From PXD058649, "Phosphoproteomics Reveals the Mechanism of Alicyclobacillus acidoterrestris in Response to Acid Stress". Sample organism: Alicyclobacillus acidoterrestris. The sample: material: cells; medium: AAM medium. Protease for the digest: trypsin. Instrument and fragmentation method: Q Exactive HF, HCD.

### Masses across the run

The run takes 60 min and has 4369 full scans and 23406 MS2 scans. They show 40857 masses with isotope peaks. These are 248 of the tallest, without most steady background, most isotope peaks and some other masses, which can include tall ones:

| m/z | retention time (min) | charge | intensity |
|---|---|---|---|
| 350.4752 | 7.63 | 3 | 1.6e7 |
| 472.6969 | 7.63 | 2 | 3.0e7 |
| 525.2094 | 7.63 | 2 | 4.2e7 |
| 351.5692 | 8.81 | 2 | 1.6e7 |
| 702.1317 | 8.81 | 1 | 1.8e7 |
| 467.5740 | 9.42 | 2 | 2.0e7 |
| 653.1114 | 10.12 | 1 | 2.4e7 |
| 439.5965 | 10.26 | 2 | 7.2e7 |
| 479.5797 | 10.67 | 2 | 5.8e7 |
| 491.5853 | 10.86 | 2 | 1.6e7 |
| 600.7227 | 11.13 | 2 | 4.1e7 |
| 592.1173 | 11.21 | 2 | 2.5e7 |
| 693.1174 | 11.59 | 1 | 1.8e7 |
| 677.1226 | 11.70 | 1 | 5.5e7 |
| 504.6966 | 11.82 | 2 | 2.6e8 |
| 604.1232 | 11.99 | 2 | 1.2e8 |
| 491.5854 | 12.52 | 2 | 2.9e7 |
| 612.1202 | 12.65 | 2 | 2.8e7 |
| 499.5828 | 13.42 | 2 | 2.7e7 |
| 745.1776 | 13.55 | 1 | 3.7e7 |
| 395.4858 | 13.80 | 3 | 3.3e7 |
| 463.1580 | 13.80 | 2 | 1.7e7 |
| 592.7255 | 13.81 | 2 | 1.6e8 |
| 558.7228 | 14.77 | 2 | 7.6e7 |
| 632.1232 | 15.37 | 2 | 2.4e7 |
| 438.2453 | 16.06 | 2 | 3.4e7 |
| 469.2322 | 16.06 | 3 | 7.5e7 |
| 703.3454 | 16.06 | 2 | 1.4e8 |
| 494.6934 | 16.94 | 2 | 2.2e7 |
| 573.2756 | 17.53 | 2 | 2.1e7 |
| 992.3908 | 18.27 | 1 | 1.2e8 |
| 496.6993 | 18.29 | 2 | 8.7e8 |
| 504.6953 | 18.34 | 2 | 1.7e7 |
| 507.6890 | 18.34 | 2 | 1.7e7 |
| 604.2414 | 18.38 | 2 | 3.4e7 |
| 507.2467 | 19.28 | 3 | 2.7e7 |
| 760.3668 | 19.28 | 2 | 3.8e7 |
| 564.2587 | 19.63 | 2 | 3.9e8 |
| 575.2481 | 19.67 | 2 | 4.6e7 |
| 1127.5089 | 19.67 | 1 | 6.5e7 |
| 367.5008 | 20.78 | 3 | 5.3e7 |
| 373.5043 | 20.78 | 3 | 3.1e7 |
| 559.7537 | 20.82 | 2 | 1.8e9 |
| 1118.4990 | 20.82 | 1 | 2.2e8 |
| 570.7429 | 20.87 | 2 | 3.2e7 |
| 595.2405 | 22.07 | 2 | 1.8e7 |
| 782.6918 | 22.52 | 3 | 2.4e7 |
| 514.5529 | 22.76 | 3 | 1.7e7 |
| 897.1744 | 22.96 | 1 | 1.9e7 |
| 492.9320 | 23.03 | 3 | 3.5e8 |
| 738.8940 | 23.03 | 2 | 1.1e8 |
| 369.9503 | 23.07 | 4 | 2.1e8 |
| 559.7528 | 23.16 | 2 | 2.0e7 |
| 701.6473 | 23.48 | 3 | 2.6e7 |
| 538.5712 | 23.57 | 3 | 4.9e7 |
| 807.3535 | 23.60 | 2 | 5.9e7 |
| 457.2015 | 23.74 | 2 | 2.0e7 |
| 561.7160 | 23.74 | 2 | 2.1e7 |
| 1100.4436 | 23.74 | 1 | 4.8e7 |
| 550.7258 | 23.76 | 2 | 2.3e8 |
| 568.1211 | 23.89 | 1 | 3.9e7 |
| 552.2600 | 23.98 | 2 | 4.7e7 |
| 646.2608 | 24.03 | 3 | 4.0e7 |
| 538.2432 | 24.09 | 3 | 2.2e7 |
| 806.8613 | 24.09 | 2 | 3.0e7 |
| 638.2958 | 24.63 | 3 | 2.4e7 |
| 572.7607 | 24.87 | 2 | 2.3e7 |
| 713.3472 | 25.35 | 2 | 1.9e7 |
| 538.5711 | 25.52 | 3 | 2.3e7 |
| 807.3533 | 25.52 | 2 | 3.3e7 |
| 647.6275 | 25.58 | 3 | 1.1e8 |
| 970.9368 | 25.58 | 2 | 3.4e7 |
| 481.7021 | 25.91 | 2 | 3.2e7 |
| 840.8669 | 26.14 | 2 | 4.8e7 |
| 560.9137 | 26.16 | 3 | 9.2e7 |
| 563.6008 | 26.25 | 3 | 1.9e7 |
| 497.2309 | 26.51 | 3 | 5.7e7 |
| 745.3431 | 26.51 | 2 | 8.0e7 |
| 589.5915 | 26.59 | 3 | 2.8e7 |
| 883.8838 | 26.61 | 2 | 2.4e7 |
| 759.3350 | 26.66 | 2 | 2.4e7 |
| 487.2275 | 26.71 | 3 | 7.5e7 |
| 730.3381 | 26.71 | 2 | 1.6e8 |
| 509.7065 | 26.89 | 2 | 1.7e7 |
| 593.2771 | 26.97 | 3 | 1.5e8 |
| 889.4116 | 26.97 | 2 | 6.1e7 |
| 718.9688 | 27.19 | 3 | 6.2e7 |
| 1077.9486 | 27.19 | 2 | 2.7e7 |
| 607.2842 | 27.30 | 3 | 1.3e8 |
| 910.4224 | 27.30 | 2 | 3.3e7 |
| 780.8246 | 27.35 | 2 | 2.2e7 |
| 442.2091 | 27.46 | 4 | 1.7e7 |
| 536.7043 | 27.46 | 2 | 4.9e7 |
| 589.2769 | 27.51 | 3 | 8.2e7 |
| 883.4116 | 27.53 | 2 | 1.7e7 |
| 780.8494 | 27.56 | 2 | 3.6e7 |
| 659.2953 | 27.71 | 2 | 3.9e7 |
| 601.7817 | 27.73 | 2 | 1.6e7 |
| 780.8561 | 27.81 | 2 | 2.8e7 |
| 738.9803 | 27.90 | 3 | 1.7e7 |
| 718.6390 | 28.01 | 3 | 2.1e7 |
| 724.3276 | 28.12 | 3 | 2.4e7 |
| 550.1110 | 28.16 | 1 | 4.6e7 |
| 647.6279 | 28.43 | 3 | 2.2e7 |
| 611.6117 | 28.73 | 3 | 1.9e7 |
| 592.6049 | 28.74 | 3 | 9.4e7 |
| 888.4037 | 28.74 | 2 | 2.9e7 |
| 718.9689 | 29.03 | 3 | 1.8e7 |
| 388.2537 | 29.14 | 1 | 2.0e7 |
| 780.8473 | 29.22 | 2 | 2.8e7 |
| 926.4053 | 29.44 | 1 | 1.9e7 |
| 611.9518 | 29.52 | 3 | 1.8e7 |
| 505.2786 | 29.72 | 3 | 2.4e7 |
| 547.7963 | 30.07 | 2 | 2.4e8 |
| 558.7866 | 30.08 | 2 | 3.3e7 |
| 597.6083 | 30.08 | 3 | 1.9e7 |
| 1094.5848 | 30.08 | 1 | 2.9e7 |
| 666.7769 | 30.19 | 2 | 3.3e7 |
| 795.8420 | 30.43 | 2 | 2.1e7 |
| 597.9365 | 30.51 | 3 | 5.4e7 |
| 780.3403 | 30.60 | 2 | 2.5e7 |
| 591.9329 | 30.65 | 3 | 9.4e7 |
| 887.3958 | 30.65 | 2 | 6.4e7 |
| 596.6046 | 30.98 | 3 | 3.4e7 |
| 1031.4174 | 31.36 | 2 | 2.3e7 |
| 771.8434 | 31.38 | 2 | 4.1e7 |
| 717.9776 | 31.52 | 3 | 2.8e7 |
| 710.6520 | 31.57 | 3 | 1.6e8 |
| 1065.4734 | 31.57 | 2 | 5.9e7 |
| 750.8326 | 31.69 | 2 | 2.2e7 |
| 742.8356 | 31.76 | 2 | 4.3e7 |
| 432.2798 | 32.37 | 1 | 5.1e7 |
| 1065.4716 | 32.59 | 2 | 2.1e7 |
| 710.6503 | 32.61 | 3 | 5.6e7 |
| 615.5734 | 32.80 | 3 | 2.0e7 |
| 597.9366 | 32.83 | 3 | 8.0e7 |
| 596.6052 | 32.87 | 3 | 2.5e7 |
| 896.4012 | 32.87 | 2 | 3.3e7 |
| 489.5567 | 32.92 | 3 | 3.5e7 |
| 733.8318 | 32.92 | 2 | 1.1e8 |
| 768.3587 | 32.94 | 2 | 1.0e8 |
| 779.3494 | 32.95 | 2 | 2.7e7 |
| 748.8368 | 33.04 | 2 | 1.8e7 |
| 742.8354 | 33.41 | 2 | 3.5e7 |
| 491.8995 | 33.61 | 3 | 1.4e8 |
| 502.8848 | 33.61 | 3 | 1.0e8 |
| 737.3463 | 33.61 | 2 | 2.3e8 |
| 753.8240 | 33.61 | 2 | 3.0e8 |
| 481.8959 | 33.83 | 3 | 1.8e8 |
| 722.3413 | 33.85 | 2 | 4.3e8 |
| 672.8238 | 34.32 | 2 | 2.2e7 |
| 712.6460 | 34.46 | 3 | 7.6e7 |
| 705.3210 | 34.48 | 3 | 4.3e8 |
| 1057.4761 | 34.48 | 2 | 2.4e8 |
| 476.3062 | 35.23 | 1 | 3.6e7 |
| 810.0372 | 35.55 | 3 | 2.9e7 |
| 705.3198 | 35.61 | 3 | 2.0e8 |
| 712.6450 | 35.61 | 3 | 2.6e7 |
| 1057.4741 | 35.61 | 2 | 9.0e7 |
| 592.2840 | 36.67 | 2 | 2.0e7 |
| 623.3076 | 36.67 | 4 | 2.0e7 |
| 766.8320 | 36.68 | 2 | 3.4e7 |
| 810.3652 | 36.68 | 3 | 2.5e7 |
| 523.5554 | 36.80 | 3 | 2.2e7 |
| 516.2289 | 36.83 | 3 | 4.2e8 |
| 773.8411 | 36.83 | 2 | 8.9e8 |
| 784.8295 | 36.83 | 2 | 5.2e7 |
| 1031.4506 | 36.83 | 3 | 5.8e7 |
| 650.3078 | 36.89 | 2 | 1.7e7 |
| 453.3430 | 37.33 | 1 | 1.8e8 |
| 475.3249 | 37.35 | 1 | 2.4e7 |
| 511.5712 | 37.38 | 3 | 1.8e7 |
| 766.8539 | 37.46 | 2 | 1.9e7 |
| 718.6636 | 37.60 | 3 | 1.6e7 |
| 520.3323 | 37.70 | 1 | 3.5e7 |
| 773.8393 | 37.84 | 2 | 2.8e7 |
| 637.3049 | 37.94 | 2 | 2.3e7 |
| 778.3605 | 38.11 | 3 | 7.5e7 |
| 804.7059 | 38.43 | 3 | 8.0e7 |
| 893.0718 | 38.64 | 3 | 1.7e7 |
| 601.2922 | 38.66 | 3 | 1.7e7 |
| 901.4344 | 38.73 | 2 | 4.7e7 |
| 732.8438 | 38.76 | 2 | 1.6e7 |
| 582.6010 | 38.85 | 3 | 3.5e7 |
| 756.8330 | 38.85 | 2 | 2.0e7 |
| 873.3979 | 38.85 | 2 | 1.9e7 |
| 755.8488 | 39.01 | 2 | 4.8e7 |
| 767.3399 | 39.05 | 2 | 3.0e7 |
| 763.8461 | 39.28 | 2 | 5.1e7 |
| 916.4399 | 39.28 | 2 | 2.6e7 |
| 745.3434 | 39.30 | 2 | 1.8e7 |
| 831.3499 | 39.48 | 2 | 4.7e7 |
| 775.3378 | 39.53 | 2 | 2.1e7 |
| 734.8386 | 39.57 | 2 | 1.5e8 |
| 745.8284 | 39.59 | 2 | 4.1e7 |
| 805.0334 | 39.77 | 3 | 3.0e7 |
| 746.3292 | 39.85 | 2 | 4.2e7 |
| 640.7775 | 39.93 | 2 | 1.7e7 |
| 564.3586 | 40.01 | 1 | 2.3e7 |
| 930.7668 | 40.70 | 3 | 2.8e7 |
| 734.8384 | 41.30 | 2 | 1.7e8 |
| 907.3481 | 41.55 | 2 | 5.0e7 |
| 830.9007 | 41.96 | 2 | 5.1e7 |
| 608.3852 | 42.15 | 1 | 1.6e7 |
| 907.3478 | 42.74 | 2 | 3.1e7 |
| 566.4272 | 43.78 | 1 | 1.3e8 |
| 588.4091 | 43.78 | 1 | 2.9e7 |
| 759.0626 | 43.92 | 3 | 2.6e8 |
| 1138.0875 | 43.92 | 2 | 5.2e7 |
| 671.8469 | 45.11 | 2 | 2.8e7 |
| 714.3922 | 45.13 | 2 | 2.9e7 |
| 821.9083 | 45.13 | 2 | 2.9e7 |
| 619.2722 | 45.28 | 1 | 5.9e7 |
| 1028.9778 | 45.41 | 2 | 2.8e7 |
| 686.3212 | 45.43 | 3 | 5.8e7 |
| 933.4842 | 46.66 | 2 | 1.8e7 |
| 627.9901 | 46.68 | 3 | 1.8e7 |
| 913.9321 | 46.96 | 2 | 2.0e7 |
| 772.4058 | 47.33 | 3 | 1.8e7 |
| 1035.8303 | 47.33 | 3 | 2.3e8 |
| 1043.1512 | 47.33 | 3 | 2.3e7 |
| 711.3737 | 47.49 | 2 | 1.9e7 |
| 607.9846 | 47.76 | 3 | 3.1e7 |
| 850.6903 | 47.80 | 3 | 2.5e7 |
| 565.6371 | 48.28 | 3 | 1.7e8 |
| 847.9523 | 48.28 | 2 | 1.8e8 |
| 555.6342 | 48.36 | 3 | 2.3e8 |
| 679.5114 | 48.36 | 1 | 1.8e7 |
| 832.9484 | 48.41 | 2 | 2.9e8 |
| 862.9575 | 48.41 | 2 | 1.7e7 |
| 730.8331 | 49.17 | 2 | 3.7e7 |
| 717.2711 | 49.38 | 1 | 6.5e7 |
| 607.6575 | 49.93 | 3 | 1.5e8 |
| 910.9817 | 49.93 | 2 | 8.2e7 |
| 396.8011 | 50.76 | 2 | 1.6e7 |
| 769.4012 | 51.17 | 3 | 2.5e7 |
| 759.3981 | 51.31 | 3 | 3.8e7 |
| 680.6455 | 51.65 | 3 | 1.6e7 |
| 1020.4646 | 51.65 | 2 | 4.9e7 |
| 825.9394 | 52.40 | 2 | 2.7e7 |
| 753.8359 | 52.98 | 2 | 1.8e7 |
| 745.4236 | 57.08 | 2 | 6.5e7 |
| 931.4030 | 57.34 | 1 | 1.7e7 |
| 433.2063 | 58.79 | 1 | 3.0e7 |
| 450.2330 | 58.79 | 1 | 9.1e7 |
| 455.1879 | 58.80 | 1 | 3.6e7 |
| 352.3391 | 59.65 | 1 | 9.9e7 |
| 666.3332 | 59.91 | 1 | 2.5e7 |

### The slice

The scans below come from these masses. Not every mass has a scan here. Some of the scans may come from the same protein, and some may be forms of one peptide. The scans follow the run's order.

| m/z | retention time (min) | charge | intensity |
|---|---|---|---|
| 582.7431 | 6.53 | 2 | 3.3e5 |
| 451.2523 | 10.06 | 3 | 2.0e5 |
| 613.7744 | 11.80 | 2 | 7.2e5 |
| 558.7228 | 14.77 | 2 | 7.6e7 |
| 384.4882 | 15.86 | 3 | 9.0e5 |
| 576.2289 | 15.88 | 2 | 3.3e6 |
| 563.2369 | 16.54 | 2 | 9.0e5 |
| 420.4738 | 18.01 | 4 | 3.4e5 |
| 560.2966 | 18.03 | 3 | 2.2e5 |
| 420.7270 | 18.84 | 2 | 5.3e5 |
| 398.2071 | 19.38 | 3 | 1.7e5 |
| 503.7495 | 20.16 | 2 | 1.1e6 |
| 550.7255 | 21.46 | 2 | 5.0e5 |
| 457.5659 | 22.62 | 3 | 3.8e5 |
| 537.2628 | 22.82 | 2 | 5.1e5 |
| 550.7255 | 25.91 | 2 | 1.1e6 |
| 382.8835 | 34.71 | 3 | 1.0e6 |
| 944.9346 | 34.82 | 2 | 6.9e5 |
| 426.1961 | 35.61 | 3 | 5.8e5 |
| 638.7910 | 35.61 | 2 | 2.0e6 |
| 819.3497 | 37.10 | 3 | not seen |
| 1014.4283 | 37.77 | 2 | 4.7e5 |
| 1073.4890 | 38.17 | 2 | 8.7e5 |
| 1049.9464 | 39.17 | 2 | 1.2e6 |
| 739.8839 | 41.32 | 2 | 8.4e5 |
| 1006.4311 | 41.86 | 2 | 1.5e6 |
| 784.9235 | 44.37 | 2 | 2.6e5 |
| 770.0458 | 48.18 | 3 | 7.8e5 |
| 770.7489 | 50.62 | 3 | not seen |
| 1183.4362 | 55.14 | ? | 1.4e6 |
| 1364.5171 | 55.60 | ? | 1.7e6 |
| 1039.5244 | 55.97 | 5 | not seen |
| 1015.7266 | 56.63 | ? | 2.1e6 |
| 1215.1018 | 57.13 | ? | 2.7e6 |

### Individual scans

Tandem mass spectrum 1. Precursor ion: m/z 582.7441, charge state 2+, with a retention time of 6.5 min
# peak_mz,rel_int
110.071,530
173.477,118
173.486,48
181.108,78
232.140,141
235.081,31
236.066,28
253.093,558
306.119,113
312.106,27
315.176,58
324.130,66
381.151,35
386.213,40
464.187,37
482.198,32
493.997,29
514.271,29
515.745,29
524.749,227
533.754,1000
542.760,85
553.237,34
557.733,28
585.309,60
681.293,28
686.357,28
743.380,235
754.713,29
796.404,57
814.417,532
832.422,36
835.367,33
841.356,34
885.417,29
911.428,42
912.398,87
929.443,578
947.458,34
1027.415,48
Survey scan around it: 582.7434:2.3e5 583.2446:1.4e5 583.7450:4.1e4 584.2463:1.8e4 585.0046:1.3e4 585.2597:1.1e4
Top hit: HDAGTAQAT[+79.9663]GR (99%)
Labelled peaks: 110.071 = immonium H | 232.140 = y2 | 235.081 = b2-18 | 253.093 = b2 | 306.119 = b3-18 | 315.176 = y3-98 | 324.130 = b3 | 381.151 = b4 | 386.213 = y4-98 | 464.187 = b5-18 | 482.198 = b5 | 514.271 = y5-98 | 533.754 = prec-98^2 | 553.237 = b6 | 585.309 = y6-98 | 681.293 = b7 | 686.357 = y7-98 | 743.380 = y8-98 | 814.417 = y9-98 | 835.367 = b9-98 | 841.356 = y8 | 912.398 = y9 | 929.443 = y10-98 | 1027.415 = y10

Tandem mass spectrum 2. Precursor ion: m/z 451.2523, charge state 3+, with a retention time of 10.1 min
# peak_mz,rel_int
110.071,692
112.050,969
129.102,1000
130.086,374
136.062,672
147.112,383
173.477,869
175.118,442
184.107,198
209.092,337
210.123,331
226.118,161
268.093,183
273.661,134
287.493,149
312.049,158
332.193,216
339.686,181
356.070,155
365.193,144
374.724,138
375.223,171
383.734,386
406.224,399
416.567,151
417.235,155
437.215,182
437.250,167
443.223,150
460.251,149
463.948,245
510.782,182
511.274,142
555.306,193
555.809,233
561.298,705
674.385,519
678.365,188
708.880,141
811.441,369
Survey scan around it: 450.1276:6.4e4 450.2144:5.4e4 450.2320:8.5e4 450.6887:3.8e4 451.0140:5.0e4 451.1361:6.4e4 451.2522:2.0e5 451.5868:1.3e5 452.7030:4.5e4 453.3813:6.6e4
Top hit: NKAQVHITQGGAK (99%)
Labelled peaks: 110.071 = immonium H | 129.102 = y1-18 | 130.086 = y1-17 | 147.112 = y1 | 226.118 = b2-17 | 332.193 = y4 | 339.686 = b6^2 | 365.193 = internal QVH | 406.224 = y8^2 | 443.223 = y5-17 | 460.251 = y5 | 510.782 = b9^2 | 511.274 = y10-17^2 | 555.306 = y11^2 | 555.809 = y11^2 M+1 | 561.298 = y6 | 674.385 = y7 | 678.365 = b6 | 811.441 = y8

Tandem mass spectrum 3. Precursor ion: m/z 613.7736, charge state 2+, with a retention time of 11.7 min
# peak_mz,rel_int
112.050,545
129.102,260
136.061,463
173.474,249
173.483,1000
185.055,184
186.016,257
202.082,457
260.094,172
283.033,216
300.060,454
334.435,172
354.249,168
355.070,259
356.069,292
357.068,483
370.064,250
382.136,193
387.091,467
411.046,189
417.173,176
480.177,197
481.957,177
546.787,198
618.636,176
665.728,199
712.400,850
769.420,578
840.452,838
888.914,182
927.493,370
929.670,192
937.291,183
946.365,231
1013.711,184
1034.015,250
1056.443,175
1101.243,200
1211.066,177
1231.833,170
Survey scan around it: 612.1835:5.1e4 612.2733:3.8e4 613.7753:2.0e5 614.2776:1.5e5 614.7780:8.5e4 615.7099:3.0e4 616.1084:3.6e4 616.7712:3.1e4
Top hit: KPSGTAAVGASNS[+79.9663] (90%)
Labelled peaks: 186.016 = y1 | 202.082 = y2-98 | 283.033 = y2-17 | 300.060 = y2 | 370.064 = y3-17 | 387.091 = y3 | 417.173 = y5-98 | 712.400 = b8 | 769.420 = b9 | 840.452 = b10 | 927.493 = b11

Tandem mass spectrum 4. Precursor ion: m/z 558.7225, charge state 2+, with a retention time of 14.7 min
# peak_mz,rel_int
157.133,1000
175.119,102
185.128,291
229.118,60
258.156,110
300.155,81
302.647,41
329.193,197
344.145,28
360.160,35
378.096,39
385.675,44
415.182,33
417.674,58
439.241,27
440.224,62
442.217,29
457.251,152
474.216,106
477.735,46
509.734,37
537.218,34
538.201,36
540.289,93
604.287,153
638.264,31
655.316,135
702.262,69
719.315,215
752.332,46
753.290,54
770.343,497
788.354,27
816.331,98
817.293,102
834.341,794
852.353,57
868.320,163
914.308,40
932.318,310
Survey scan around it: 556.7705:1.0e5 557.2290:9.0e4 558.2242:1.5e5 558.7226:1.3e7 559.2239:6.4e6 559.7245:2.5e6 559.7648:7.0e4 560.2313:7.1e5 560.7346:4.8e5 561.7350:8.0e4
Top hit: ALDDM[+15.9949]QAT[+79.9663]R (99%)
Labelled peaks: 157.133 = a2 | 175.119 = y1 | 185.128 = b2 | 229.118 = internal LD | 258.156 = y2-98 | 300.155 = b3 | 302.647 = y5-98^2 | 329.193 = y3-98 | 344.145 = internal LDD | 360.160 = y6-98^2 | 378.096 = internal DDM[+15.9949] | 415.182 = b4 | 417.674 = y7-98^2 | 457.251 = y4-98 | 474.216 = y8-98^2 | 509.734 = prec-98^2 | 537.218 = y4-18 | 538.201 = y4-17 | 604.287 = y5-98 | 638.264 = y5-64 | 702.262 = y5 | 719.315 = y6-98 | 753.290 = y6-64 | 817.293 = y6 | 834.341 = y7-98 | 868.320 = y7-64 | 914.308 = y7-18 | 932.318 = y7

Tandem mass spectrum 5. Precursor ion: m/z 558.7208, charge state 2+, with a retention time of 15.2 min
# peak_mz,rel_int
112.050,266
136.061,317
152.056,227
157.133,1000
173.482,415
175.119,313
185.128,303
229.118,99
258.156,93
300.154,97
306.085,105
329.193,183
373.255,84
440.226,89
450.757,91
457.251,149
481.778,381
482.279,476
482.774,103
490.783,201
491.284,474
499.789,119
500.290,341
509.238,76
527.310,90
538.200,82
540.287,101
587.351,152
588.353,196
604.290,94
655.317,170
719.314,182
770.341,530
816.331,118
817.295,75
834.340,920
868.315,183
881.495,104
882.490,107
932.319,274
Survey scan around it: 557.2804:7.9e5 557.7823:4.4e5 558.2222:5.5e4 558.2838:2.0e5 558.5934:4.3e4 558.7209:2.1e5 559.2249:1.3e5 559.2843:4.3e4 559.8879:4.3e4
The same precursor as scan 4. Recurring here: that scan's b2, b3, y1, y6 and y7.
Top hit: ALDDM[+15.9949]QAT[+79.9663]R (99%)
Labelled peaks: 157.133 = a2 | 175.119 = y1 | 185.128 = b2 | 229.118 = internal LD | 258.156 = y2-98 | 300.154 = b3 | 329.193 = y3-98 | 457.251 = y4-98 | 538.200 = y4-17 | 604.290 = y5-98 | 719.314 = y6-98 | 817.295 = y6 | 834.340 = y7-98 | 868.315 = y7-64 | 932.319 = y7

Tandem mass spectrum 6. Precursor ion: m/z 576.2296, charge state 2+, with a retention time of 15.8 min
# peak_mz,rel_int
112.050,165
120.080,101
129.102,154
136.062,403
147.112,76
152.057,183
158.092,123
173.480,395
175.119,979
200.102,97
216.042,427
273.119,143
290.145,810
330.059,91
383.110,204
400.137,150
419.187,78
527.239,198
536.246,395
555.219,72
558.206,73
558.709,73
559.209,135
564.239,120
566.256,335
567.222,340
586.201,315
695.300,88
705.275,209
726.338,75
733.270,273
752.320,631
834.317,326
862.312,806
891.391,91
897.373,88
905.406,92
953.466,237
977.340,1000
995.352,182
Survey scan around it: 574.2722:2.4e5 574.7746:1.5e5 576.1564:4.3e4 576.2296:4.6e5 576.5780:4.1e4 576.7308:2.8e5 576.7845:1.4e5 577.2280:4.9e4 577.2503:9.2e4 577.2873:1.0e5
Top hit: Y[+79.9663]RGEFEDR (99%)
Labelled peaks: 120.080 = immonium F | 158.092 = y1-17 | 175.119 = y1 | 216.042 = a1 | 273.119 = y2-17 | 290.145 = y2 | 383.110 = b2-17 | 400.137 = b2 | 419.187 = y3 | 527.239 = prec-98^2 | 558.206 = a4 | 566.256 = y4 | 567.222 = prec-18^2 | 586.201 = b4 | 695.300 = y5 | 705.275 = a5 | 733.270 = b5 | 752.320 = y6 | 834.317 = a6 | 862.312 = b6 | 891.391 = y7-17 | 977.340 = b7

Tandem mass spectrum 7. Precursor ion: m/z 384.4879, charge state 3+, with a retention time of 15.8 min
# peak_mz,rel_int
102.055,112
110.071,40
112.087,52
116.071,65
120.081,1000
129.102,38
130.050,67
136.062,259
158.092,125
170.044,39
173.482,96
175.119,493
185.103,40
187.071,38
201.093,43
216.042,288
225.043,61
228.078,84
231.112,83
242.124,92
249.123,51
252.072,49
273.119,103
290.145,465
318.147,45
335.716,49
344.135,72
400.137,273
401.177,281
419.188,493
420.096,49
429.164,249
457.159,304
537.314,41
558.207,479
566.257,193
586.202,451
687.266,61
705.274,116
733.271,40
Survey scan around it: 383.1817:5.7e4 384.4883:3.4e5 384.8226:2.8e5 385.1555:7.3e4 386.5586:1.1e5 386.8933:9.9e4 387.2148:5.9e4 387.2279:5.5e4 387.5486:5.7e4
Same neutral mass as scan 6, in a different charge state and at about the same time. The peaks in common include scan 6's b2, b4, b5, y1, y2, y3 and y4.
Top hit: Y[+79.9663]RGEFEDR (99%)
Labelled peaks: 102.055 = immonium E | 112.087 = immonium R-17 | 120.081 = immonium F | 158.092 = y1-17 | 175.119 = y1 | 187.071 = internal GE | 201.093 = y3-18^2 | 216.042 = a1 | 273.119 = y2-17 | 290.145 = y2 | 400.137 = b2 | 401.177 = y3-18 | 419.188 = y3 | 429.164 = a3 | 457.159 = b3 | 558.207 = a4 | 566.257 = y4 | 586.202 = b4 | 705.274 = a5 | 733.271 = b5

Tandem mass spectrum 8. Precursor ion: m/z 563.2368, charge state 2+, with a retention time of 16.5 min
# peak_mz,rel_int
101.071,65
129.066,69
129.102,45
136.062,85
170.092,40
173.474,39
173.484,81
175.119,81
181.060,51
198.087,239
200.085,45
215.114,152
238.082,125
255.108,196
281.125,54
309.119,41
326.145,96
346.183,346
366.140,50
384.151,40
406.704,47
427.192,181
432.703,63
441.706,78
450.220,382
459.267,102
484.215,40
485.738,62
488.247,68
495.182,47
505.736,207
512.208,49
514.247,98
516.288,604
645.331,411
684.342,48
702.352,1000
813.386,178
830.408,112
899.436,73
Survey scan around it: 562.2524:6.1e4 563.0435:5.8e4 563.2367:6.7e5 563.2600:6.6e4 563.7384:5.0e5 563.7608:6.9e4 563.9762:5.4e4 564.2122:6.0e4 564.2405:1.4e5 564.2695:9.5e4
Top hit: GAS[+79.9663]QGEGLGNR (99%)
Labelled peaks: 101.071 = a2 | 129.066 = b2 | 175.119 = y1 | 198.087 = b3-98 | 326.145 = b4-98 | 346.183 = y3 | 406.704 = y8-18^2 | 450.220 = y9-98^2 | 459.267 = y4 | 485.738 = y10-98^2 | 512.208 = b6-98 | 514.247 = prec-98^2 | 516.288 = y5 | 645.331 = y6 | 684.342 = y7-18 | 702.352 = y7 | 813.386 = y8-17 | 830.408 = y8 | 899.436 = y9-98

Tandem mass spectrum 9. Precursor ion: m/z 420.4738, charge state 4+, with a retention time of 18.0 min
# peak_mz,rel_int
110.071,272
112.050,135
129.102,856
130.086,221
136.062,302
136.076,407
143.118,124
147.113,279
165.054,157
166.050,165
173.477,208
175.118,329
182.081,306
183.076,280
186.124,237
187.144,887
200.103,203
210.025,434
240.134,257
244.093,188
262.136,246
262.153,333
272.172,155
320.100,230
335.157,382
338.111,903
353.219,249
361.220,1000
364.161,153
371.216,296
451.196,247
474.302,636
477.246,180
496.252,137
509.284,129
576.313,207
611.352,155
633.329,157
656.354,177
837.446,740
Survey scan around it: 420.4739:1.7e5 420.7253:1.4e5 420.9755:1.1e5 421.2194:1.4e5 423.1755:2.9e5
Top hit: AQTLNEGKPEHIVDK (99%)
Labelled peaks: 110.071 = immonium H | 129.102 = y1-18 | 130.086 = y1-17 | 147.113 = y1 | 183.076 = b2-17 | 200.103 = b2 | 262.136 = y2 | 364.161 = internal PEH | 477.246 = internal PEHI | 576.313 = internal PEHIV | 611.352 = y5 | 633.329 = y11^2 | 837.446 = y7

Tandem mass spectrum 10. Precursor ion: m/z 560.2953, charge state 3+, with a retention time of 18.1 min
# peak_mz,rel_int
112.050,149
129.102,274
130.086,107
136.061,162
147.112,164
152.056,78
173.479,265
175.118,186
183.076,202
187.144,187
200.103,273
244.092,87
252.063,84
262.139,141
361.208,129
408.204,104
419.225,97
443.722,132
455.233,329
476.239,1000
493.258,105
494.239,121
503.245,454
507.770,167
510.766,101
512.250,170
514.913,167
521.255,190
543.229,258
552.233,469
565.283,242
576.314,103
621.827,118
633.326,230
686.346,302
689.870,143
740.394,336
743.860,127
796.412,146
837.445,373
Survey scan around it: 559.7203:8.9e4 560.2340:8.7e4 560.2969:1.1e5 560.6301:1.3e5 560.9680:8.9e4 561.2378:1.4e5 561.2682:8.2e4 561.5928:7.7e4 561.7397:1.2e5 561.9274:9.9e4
Same neutral mass as scan 9, at another charge and at about the same time. Shared peaks include that scan's b2, y1, y2, y7 and y11^2.
Top hit: AQTLNEGKPEHIVDK (99%)
Labelled peaks: 129.102 = y1-18 | 130.086 = y1-17 | 147.112 = y1 | 183.076 = b2-17 | 200.103 = b2 | 262.139 = y2 | 361.208 = y3 | 419.225 = y7^2 | 576.314 = internal PEHIV | 633.326 = y11^2 | 689.870 = y12^2 | 740.394 = y6 | 837.445 = y7

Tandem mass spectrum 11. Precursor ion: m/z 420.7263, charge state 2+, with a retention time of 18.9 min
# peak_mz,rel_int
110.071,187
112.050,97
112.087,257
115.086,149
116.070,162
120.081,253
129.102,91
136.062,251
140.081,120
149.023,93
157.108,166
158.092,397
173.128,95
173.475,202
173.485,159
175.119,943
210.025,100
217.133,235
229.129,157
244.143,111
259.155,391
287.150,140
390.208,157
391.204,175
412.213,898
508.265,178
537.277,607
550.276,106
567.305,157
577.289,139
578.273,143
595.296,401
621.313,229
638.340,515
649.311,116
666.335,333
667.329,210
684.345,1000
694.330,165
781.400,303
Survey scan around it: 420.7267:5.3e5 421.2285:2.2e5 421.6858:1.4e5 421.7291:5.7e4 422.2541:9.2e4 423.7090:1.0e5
Top hit: RFFGSAR (99%)
Labelled peaks: 112.087 = immonium R-17 | 120.081 = immonium F | 157.108 = y1-18 | 158.092 = y1-17 | 175.119 = y1 | 229.129 = y2-17 | 287.150 = b2-17 | 390.208 = y4 | 412.213 = prec-17^2 | 508.265 = b4 | 537.277 = y5 | 567.305 = a5 | 577.289 = b5-18 | 578.273 = b5-17 | 595.296 = b5 | 638.340 = a6 | 649.311 = b6-17 | 666.335 = b6 | 684.345 = y6

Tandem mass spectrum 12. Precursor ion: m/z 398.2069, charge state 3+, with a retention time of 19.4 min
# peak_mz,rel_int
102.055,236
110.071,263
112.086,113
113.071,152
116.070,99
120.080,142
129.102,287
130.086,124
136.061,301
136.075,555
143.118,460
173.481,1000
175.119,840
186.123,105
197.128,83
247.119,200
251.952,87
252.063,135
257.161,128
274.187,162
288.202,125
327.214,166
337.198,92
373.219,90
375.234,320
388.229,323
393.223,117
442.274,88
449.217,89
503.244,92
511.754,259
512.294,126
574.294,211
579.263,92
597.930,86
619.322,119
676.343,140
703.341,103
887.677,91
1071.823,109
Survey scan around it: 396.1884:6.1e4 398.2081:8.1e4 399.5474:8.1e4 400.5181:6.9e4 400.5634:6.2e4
Top hit: GIRYEGENVR (99%)
Labelled peaks: 102.055 = immonium E | 112.086 = immonium R-17 | 136.075 = immonium Y | 143.118 = a2 | 175.119 = y1 | 257.161 = y2-17 | 274.187 = y2 | 327.214 = b3 | 388.229 = y3 | 449.217 = internal RYE | 503.244 = y8-17^2 | 511.754 = y8^2 | 574.294 = y5 | 619.322 = b5 | 676.343 = b6 | 703.341 = y6

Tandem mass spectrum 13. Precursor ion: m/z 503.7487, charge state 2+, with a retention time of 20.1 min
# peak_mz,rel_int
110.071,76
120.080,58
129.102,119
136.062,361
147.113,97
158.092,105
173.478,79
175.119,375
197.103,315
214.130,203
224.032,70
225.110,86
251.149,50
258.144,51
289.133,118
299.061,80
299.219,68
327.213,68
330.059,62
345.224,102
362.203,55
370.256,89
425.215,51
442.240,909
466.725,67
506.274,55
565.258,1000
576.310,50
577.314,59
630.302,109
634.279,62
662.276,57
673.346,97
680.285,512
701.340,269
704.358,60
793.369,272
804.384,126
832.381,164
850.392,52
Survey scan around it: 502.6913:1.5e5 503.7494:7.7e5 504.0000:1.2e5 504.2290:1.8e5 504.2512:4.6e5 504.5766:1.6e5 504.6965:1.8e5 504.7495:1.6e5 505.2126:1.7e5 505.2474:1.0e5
Top hit: GRLN[+0.9840]GMAMR (99%)
Labelled peaks: 158.092 = y1-17 | 175.119 = y1 | 197.103 = b2-17 | 214.130 = b2 | 289.133 = y2-17 | 299.219 = a3 | 327.213 = b3 | 425.215 = b4-17 | 442.240 = b4 | 466.725 = y8-17^2 | 565.258 = y5 | 630.302 = b6 | 673.346 = a7 | 680.285 = y6 | 701.340 = b7 | 793.369 = y7 | 804.384 = a8 | 832.381 = b8

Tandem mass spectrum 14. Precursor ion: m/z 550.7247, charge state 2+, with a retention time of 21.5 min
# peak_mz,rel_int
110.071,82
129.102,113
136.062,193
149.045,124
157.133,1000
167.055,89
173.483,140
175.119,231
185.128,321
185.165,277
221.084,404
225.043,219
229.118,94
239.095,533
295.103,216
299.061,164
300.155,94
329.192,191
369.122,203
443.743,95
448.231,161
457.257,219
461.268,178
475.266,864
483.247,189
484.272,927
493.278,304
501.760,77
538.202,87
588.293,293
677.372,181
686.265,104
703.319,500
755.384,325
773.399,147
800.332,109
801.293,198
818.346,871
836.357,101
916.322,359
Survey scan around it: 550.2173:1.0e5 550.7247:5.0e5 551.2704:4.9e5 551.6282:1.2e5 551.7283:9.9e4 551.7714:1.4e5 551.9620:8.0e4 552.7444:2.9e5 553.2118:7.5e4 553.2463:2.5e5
Against scan 5, this peptide measures about 15.99 Da lighter. The peaks in common include scan 5's b2, b3 and y1. Shifted by that mass: that scan's y6 to 801.293, y7 to 916.322.
Top hit: ALDDMQAT[+79.9663]R (99%)
Labelled peaks: 157.133 = a2 | 175.119 = y1 | 185.128 = b2 | 229.118 = internal LD | 300.155 = b3 | 329.192 = y3-98 | 538.202 = y4-17 | 588.293 = y5-98 | 686.265 = y5 | 703.319 = y6-98 | 801.293 = y6 | 818.346 = y7-98 | 916.322 = y7

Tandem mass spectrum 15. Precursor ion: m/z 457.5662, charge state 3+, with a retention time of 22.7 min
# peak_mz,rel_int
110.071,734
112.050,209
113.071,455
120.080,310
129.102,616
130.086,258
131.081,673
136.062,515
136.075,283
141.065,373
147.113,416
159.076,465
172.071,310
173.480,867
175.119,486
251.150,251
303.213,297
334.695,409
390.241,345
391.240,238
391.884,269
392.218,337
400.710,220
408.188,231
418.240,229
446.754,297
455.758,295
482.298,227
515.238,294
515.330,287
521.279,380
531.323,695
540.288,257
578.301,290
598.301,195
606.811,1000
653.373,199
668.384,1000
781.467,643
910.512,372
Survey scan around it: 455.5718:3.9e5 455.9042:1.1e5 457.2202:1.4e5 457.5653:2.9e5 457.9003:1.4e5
Top hit: GTGNMELHLDRK (99%)
Labelled peaks: 110.071 = immonium H | 129.102 = y1-18 | 130.086 = y1-17 | 131.081 = a2 | 141.065 = b2-18 | 147.113 = y1 | 159.076 = b2 | 172.071 = internal GN | 251.150 = internal LH | 303.213 = y2 | 334.695 = y5^2 | 391.240 = y6^2 | 418.240 = y3 | 446.754 = y7-18^2 | 455.758 = y7^2 | 521.279 = y8^2 | 531.323 = y4 | 578.301 = y9^2 | 598.301 = y10-17^2 | 606.811 = y10^2 | 668.384 = y5 | 781.467 = y6 | 910.512 = y7

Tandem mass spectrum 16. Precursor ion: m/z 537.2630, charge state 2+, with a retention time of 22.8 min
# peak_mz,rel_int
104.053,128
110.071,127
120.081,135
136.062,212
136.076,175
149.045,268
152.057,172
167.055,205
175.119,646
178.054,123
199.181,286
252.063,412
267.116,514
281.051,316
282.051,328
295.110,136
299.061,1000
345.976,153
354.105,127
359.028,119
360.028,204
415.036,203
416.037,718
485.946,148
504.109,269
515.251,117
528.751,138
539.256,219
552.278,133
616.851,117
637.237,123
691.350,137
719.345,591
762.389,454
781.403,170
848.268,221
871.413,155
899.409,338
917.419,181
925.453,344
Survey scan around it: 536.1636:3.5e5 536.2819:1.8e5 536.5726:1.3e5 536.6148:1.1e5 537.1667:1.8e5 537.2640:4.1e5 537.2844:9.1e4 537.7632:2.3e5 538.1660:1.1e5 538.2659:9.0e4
Top hit: MYARFTER (50%)
Labelled peaks: 104.053 = immonium M | 120.081 = immonium F | 136.076 = immonium Y | 175.119 = y1 | 267.116 = a2 | 295.110 = b2 | 528.751 = prec-17^2 | 552.278 = y4 | 691.350 = y5-17 | 762.389 = y6-17 | 871.413 = a7 | 899.409 = b7 | 925.453 = y7-17

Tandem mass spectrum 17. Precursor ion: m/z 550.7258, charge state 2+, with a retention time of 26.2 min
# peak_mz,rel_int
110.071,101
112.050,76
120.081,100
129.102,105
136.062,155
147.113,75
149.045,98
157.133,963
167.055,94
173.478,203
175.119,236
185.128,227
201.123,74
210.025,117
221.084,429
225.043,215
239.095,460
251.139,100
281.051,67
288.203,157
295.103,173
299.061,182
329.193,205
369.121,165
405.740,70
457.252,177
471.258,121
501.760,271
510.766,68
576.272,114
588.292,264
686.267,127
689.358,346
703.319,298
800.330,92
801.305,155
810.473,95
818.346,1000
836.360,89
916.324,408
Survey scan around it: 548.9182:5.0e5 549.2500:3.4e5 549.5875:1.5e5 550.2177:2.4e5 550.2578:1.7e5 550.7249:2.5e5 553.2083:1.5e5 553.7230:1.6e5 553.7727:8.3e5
The same precursor as scan 14, but 5 min later. The peaks in common include that scan's b2, y1, y5 and y7.
Top hit: ALDDMQAT[+79.9663]R (99%)
Labelled peaks: 157.133 = a2 | 175.119 = y1 | 185.128 = b2 | 329.193 = y3-98 | 457.252 = y4-98 | 588.292 = y5-98 | 686.267 = y5 | 703.319 = y6-98 | 818.346 = y7-98 | 916.324 = y7

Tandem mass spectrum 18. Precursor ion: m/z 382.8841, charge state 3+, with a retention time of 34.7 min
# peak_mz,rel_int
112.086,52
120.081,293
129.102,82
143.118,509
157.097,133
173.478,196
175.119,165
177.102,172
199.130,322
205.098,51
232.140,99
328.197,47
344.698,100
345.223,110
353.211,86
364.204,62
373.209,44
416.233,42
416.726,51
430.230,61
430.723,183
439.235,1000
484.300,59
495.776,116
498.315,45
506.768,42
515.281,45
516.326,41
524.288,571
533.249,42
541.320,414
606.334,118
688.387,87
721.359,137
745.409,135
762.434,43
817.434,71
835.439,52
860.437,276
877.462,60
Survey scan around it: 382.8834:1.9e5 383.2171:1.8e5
Top hit: VGIN[+0.9840]GFGRIGR (99%)
Labelled peaks: 112.086 = immonium R-17 | 120.081 = immonium F | 129.102 = a2 | 157.097 = b2 | 175.119 = y1 | 177.102 = internal GF-28 | 205.098 = internal GF | 232.140 = y2 | 328.197 = y3-17 | 344.698 = y6-17^2 | 345.223 = y3 | 353.211 = y6^2 | 373.209 = y7-17^2 | 430.723 = y8-17^2 | 439.235 = y8^2 | 484.300 = y4-17 | 495.776 = y9^2 | 524.288 = y10^2 | 541.320 = y5-17 | 688.387 = y6-17 | 745.409 = y7-17 | 762.434 = y7 | 860.437 = y8-17 | 877.462 = y8

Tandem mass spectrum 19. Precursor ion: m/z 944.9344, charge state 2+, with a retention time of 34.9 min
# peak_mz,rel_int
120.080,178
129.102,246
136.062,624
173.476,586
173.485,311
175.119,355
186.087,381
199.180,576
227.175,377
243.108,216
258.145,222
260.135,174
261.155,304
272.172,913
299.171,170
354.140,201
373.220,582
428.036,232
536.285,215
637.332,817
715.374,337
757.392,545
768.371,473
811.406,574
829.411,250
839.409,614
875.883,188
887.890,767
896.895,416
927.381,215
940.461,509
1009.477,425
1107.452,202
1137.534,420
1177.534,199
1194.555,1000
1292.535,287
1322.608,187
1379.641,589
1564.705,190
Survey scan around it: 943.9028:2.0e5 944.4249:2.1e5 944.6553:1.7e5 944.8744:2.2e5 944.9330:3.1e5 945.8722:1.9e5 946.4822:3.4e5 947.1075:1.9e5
Top hit: IIGQGQGQS[+79.9663]TAMTYTPR (95%)
Labelled peaks: 175.119 = y1 | 186.087 = internal GQ | 199.180 = a2 | 227.175 = b2 | 243.108 = internal GQG | 272.172 = y2 | 299.171 = internal IGQ | 373.220 = y3 | 536.285 = y4 | 637.332 = y5 | 768.371 = y6 | 839.409 = y7 | 940.461 = y8 | 1009.477 = y9-98 | 1107.452 = y9 | 1137.534 = y10-98 | 1194.555 = y11-98 | 1292.535 = y11 | 1322.608 = y12-98 | 1379.641 = y13-98 | 1564.705 = y15-98

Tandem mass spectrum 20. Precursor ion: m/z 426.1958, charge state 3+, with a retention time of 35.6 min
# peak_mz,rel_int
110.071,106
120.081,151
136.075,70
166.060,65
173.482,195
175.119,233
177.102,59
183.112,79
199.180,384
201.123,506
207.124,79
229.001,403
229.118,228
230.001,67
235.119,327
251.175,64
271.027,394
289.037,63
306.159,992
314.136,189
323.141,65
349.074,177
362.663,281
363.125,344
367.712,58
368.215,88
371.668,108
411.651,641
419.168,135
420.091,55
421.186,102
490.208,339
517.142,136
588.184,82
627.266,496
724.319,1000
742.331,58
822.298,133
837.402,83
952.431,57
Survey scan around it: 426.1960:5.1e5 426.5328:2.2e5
Top hit: ILDLPHS[+79.9663]DMR (99%)
Labelled peaks: 110.071 = immonium H | 175.119 = y1 | 199.180 = a2 | 201.123 = internal LD-28 | 207.124 = internal PH-28 | 229.118 = internal LD | 235.119 = internal PH | 306.159 = y2 | 314.136 = y5-98^2 | 362.663 = y6-98^2 | 363.125 = y5^2 | 411.651 = y6^2 | 420.091 = internal HS[+79.9663]D | 421.186 = y3 | 490.208 = y4-98 | 517.142 = internal PHS[+79.9663]D | 588.184 = y4 | 627.266 = y5-98 | 724.319 = y6-98 | 822.298 = y6 | 837.402 = y7-98 | 952.431 = y8-98

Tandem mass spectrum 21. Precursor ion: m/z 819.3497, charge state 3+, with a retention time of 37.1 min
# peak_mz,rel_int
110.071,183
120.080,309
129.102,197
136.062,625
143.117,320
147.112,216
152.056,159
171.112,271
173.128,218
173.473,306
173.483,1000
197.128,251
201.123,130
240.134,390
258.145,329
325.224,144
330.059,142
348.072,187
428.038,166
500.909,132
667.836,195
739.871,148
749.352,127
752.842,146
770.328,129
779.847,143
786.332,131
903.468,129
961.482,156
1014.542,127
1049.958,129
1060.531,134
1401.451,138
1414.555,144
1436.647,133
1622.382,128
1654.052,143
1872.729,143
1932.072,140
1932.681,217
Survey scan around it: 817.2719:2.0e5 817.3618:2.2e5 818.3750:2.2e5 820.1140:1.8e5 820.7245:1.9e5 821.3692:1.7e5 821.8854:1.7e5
Top hit: unknown

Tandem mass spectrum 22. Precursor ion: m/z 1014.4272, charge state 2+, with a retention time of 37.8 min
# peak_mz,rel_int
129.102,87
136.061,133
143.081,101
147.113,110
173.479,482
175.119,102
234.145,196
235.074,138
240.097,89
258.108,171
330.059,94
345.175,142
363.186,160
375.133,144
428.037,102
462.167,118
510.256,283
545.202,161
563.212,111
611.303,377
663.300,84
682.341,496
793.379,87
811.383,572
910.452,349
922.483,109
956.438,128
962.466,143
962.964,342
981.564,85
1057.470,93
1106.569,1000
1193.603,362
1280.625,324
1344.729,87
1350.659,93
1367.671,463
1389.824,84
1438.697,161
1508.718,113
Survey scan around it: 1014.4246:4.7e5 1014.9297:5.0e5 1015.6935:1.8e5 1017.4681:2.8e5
Top hit: TSS[+79.9663]M[+15.9949]SASSSPVVEATFESK (50%) or TS[+79.9663]SM[+15.9949]SASSSPVVEATFESK (30%) or T[+79.9663]SSM[+15.9949]SASSSPVVEATFESK (10%) or TSSM[+15.9949]S[+79.9663]ASSSPVVEATFESK (5%)
The fragments leave the site open.
Labelled peaks, assuming the first: 129.102 = y1-18 | 147.113 = y1 | 234.145 = y2 | 235.074 = internal M[+15.9949]S | 258.108 = b3-98 | 345.175 = y3-18 | 363.186 = y3 | 510.256 = y4 | 563.212 = b6-98 | 611.303 = y5 | 682.341 = y6 | 793.379 = y7-18 | 811.383 = y7 | 910.452 = y8 | 1106.569 = y10 | 1193.603 = y11 | 1280.625 = y12 | 1367.671 = y13 | 1438.697 = y14 | 1508.718 = y15-17

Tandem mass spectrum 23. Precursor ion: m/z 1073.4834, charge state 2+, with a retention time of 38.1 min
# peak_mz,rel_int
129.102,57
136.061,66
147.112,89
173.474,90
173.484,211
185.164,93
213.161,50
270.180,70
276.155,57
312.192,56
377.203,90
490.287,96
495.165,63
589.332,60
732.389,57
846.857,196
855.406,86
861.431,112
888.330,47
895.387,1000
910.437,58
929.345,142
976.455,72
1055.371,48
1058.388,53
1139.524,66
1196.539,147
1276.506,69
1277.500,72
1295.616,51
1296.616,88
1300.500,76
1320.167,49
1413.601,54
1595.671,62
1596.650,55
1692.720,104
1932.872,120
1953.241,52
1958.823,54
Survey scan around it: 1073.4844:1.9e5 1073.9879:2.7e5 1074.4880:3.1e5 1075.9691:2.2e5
Top hit: LVGSPPGY[+79.9663]VGYDEGGQLTEK (90%)
Labelled peaks: 129.102 = y1-18 | 147.112 = y1 | 185.164 = a2 | 213.161 = b2 | 270.180 = b3 | 276.155 = y2 | 377.203 = y3 | 490.287 = y4 | 495.165 = internal PPGY[+79.9663] | 732.389 = y7 | 846.857 = y15^2 | 861.431 = y8 | 895.387 = y16^2 | 976.455 = y9 | 1139.524 = y10 | 1196.539 = y11 | 1295.616 = y12 | 1595.671 = y14 | 1692.720 = y15

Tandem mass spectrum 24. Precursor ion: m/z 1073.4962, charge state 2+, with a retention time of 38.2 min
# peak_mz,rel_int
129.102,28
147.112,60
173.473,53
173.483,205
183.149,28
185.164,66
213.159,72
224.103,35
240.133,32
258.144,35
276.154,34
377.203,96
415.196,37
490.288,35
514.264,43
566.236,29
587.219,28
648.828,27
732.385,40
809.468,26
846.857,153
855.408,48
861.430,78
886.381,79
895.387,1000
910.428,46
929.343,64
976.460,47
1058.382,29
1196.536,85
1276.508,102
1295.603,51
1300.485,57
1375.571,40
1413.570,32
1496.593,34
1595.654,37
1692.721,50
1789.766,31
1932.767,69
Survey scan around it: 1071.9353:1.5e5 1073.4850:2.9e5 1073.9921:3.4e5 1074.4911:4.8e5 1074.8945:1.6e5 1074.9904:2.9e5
Top hit: LVGSPPGY[+79.9663]VGYDEGGQLTEK (50%) or LVGSPPGYVGY[+79.9663]DEGGQLTEK (40%)
The fragments leave the site open.
Labelled peaks, assuming the first: 129.102 = y1-18 | 147.112 = y1 | 185.164 = a2 | 213.159 = b2 | 258.144 = y2-18 | 276.154 = y2 | 377.203 = y3 | 490.288 = y4 | 732.385 = y7 | 846.857 = y15^2 | 861.430 = y8 | 886.381 = y16-18^2 | 895.387 = y16^2 | 976.460 = y9 | 1196.536 = y11 | 1295.603 = y12 | 1595.654 = y14 | 1692.721 = y15 | 1789.766 = y16

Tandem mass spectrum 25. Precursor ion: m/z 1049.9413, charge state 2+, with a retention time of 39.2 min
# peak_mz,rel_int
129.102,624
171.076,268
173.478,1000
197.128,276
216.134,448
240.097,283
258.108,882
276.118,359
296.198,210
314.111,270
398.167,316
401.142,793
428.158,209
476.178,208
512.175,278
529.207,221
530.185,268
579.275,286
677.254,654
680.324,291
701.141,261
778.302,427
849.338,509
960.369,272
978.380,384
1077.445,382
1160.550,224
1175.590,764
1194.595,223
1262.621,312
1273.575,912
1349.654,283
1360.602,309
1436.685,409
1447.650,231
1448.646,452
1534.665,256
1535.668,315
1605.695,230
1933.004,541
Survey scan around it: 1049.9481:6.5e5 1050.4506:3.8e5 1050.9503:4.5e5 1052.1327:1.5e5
Top hit: TSSMSASSSPVVEATFESKS[+79.9663] (90%)
Labelled peaks: 171.076 = b2-18 | 197.128 = internal PV | 216.134 = y2-98 | 258.108 = b3-18 | 276.118 = b3 | 296.198 = internal PVV | 314.111 = y2 | 401.142 = y3 | 476.178 = b5-18 | 512.175 = y4-18 | 530.185 = y4 | 579.275 = y5-98 | 677.254 = y5 | 680.324 = y6-98 | 778.302 = y6 | 849.338 = y7 | 960.369 = y8-18 | 978.380 = y8 | 1077.445 = y9 | 1175.590 = y11-98 | 1262.621 = y12-98 | 1273.575 = y11 | 1349.654 = y13-98 | 1360.602 = y12 | 1436.685 = y14-98 | 1534.665 = y14 | 1535.668 = y14 M+1 | 1605.695 = y15

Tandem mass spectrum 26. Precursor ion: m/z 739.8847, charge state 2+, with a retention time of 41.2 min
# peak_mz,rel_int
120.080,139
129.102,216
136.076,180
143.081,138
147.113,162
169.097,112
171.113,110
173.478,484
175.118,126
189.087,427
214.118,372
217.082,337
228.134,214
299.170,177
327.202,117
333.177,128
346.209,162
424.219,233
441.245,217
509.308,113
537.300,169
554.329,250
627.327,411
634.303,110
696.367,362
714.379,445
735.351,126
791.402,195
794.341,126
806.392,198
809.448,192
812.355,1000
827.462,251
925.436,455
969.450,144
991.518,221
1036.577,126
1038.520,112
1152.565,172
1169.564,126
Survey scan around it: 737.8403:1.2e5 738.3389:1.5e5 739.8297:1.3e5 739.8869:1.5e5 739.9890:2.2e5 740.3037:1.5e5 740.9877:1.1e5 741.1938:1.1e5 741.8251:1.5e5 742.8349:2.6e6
Top hit: AAALNIIPTS[+79.9663]TGAAK (55%) or AAALNIIPTST[+79.9663]GAAK (30%) or AAALNIIPT[+79.9663]STGAAK (15%)
The fragments leave the site open.
Labelled peaks, assuming the first: 129.102 = y1-18 | 143.081 = b2 | 147.113 = y1 | 214.118 = b3 | 228.134 = internal LN | 299.170 = internal ALN | 327.202 = b4 | 346.209 = y4 | 424.219 = b5-17 | 441.245 = b5 | 537.300 = b6-17 | 554.329 = b6 | 714.379 = y8-98 | 794.341 = y8-18 | 812.355 = y8 | 827.462 = y9-98 | 925.436 = y9 | 1038.520 = y10 | 1152.565 = y11

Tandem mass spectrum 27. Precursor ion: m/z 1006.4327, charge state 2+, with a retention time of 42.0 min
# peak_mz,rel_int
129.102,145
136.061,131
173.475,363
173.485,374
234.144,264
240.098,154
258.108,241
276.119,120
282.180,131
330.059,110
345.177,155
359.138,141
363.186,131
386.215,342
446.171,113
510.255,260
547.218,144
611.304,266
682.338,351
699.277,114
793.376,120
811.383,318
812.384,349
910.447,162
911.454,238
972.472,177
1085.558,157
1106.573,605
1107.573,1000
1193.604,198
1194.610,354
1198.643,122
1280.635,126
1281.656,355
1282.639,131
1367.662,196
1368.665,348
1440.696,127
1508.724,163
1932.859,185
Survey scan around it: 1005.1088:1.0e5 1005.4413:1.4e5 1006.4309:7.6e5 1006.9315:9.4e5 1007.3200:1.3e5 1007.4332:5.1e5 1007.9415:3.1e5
Top hit: TSSMS[+79.9663]ASSSPVVEATFESK (85%) or TSS[+79.9663]MSASSSPVVEATFESK (5%)
The fragments leave the site open.
Labelled peaks, assuming the first: 129.102 = y1-18 | 234.144 = y2 | 258.108 = b3-18 | 276.119 = b3 | 345.177 = y3-18 | 363.186 = y3 | 510.255 = y4 | 547.218 = b6-98 | 611.304 = y5 | 682.338 = y6 | 793.376 = y7-18 | 811.383 = y7 | 910.447 = y8 | 1106.573 = y10 | 1193.604 = y11 | 1280.635 = y12 | 1367.662 = y13

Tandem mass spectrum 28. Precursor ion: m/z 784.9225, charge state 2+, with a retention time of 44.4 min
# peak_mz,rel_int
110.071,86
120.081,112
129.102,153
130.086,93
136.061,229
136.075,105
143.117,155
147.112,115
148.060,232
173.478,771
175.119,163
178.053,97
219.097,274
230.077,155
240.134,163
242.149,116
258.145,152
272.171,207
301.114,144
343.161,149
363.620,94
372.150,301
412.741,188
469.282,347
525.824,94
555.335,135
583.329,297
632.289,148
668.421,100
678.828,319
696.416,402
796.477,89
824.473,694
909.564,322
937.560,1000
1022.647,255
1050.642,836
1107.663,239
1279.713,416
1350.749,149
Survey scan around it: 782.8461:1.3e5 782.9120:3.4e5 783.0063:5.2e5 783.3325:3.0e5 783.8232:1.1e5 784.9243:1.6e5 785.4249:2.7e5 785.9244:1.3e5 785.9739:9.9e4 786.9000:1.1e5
Top hit: ARQQVLQLLGGDAAE (99%)
Labelled peaks: 148.060 = y1 | 219.097 = y2 | 230.077 = internal GGD | 242.149 = internal LQ | 301.114 = internal GGDA | 343.161 = internal LGGD | 412.741 = b7^2 | 469.282 = b8^2 | 525.824 = b9^2 | 555.335 = a5 | 583.329 = b5 | 632.289 = y7 | 668.421 = a6 | 696.416 = b6 | 796.477 = a7 | 824.473 = b7 | 909.564 = a8 | 937.560 = b8 | 1022.647 = a9 | 1050.642 = b9 | 1107.663 = b10 | 1279.713 = b12 | 1350.749 = b13

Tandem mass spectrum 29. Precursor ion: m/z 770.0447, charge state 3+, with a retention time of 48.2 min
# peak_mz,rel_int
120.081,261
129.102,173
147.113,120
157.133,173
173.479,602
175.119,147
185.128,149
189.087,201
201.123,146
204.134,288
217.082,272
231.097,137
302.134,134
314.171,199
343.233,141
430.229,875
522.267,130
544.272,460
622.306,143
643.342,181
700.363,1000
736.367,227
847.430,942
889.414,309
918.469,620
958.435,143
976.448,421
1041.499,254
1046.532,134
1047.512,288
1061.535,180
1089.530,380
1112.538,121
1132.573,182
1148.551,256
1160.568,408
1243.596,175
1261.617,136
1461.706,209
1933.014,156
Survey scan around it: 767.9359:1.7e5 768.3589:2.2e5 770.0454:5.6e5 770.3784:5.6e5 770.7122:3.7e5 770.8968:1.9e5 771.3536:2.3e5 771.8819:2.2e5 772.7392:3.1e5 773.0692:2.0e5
Top hit: SENPSRFASLATEAFGVNPEGK (99%)
Labelled peaks: 120.081 = immonium F | 129.102 = y1-18 | 147.113 = y1 | 157.133 = internal LA-28 | 185.128 = internal LA | 189.087 = a2 | 201.123 = internal SL | 204.134 = y2 | 217.082 = b2 | 231.097 = internal TE | 302.134 = internal ATE | 430.229 = y4 | 544.272 = y5 | 622.306 = b12-18^2 | 643.342 = y6 | 700.363 = y7 | 847.430 = y8 | 889.414 = b8 | 918.469 = y9 | 958.435 = b9-18 | 976.448 = b9 | 1046.532 = y20^2 | 1047.512 = y10 | 1061.535 = a10 | 1089.530 = b10 | 1132.573 = a11 | 1148.551 = y11 | 1160.568 = b11 | 1243.596 = b12-18 | 1261.617 = b12 | 1461.706 = b14

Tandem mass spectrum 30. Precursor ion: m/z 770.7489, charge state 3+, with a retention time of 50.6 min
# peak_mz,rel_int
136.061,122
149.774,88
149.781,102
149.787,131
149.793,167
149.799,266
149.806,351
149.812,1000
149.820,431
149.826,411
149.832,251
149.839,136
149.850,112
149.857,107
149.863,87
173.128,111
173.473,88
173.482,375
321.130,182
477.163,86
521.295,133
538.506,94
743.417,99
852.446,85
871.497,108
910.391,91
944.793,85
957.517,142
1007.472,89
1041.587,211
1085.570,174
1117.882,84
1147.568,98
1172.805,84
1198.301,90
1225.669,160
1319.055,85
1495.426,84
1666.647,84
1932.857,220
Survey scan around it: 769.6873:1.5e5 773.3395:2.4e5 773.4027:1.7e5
Top hit: RFQPITVDQPSPEEALEILK (60%)
Labelled peaks: 521.295 = y9^2 | 743.417 = b6 | 957.517 = b8 | 1041.587 = y9 | 1085.570 = b9 | 1225.669 = y11

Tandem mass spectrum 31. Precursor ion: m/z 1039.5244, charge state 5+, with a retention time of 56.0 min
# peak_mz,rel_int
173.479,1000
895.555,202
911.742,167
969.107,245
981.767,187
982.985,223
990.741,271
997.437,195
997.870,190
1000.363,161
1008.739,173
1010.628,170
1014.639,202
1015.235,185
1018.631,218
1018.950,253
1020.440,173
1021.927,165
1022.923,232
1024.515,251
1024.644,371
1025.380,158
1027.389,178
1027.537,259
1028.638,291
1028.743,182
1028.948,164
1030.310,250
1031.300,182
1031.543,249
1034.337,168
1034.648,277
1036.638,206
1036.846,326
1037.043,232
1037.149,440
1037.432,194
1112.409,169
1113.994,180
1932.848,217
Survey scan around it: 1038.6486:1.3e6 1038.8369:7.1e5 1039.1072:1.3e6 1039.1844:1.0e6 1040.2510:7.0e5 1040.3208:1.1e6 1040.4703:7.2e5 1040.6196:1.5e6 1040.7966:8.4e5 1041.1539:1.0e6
Top hit: unidentified

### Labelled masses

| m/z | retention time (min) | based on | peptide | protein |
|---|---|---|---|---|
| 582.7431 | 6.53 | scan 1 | HDAGTAQAT[+79.9663]GR | Uncharacterized protein (T0BEJ3) |
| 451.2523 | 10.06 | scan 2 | NKAQVHITQGGAK | gap |
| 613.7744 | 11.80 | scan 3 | KPSGTAAVGASNS[+79.9663] | rho |
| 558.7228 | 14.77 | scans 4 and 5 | ALDDM[+15.9949]QAT[+79.9663]R | Uncharacterized protein (T0BEJ3) |
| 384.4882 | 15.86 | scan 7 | Y[+79.9663]RGEFEDR | ATP-dependent Clp protease ATP-binding subunit (T0BPC5) |
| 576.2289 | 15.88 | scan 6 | Y[+79.9663]RGEFEDR | ATP-dependent Clp protease ATP-binding subunit (T0BPC5) |
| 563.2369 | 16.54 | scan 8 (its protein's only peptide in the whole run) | GAS[+79.9663]QGEGLGNR | ychF (rests on one peptide) |
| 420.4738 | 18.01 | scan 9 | AQTLNEGKPEHIVDK | tsf |
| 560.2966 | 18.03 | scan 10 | AQTLNEGKPEHIVDK | tsf |
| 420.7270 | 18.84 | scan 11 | RFFGSAR | rho |
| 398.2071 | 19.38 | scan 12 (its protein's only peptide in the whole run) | GIRYEGENVR | rplF (rests on one peptide) |
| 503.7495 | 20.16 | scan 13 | GRLN[+0.9840]GMAMR | gap |
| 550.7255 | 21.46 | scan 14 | ALDDMQAT[+79.9663]R | Uncharacterized protein (T0BEJ3) |
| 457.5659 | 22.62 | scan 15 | GTGNMELHLDRK | rho |
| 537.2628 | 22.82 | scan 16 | MYARFTER (uncertain) | ATP-dependent Clp protease ATP-binding subunit (T0BPC5), if the peptide is right |
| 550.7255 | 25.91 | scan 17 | ALDDMQAT[+79.9663]R | Uncharacterized protein (T0BEJ3) |
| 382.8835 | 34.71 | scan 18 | VGIN[+0.9840]GFGRIGR | gap |
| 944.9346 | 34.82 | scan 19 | IIGQGQGQS[+79.9663]TAMTYTPR | ATP-dependent Clp protease ATP-binding subunit (T0BPC5) |
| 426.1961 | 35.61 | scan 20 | ILDLPHS[+79.9663]DMR | gap |
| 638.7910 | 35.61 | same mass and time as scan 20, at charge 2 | ILDLPHS[+79.9663]DMR | gap |
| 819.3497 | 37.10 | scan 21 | not assigned | - |
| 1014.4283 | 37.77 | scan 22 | TSS[+79.9663]M[+15.9949]SASSSPVVEATFESK (site uncertain) | Uncharacterized protein (T0BEJ3) |
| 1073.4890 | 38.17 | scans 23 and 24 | LVGSPPGY[+79.9663]VGYDEGGQLTEK | ATP-dependent Clp protease ATP-binding subunit (T0BPC5) |
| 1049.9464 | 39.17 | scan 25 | TSSMSASSSPVVEATFESKS[+79.9663] | Uncharacterized protein (T0BEJ3) |
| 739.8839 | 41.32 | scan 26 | AAALNIIPTS[+79.9663]TGAAK (site uncertain) | gap |
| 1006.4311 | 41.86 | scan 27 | TSSMS[+79.9663]ASSSPVVEATFESK (site uncertain) | Uncharacterized protein (T0BEJ3) |
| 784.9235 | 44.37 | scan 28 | ARQQVLQLLGGDAAE | ATP-dependent Clp protease ATP-binding subunit (T0BPC5) |
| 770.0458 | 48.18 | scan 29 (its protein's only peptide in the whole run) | SENPSRFASLATEAFGVNPEGK | Iron-containing alcohol dehydrogenase (T0D1F9) (rests on one peptide) |
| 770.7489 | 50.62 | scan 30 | RFQPITVDQPSPEEALEILK (uncertain) | ATP-dependent Clp protease ATP-binding subunit (T0BPC5), if the peptide is right |
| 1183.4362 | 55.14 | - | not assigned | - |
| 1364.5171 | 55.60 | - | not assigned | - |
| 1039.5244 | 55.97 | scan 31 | not assigned | - |
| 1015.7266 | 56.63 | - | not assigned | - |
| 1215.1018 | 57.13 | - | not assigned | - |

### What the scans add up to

- Scans 1, 4, 5, 14, 17, 22, 25 and 27: 4 peptides of Uncharacterized protein (K1I37_10870, T0BEJ3). These scans cover residues 235-245, 262-270 and 376-395 of its 395 residues.
- Scans 2, 13, 18, 20 and 26: 5 peptides of Glyceraldehyde-3-phosphate dehydrogenase (gap, T0BM94). These scans cover residues 5-15, 104-116, 188-197, 201-215 and 226-234 of its 334 residues.
- Scans 3, 11 and 15: 3 peptides of Transcription termination factor Rho (rho, T0D1W0). These scans cover residues 294-300, 332-343 and 416-428 of its 428 residues.
- Scans 6, 7, 19, 23, 24 and 28: 4 peptides of ATP-dependent Clp protease ATP-binding subunit (K1I37_01535, T0BPC5). These scans cover residues 66-82, 133-147, 251-258 and 584-603 of its 810 residues. Scans 16 and 30 may belong here too.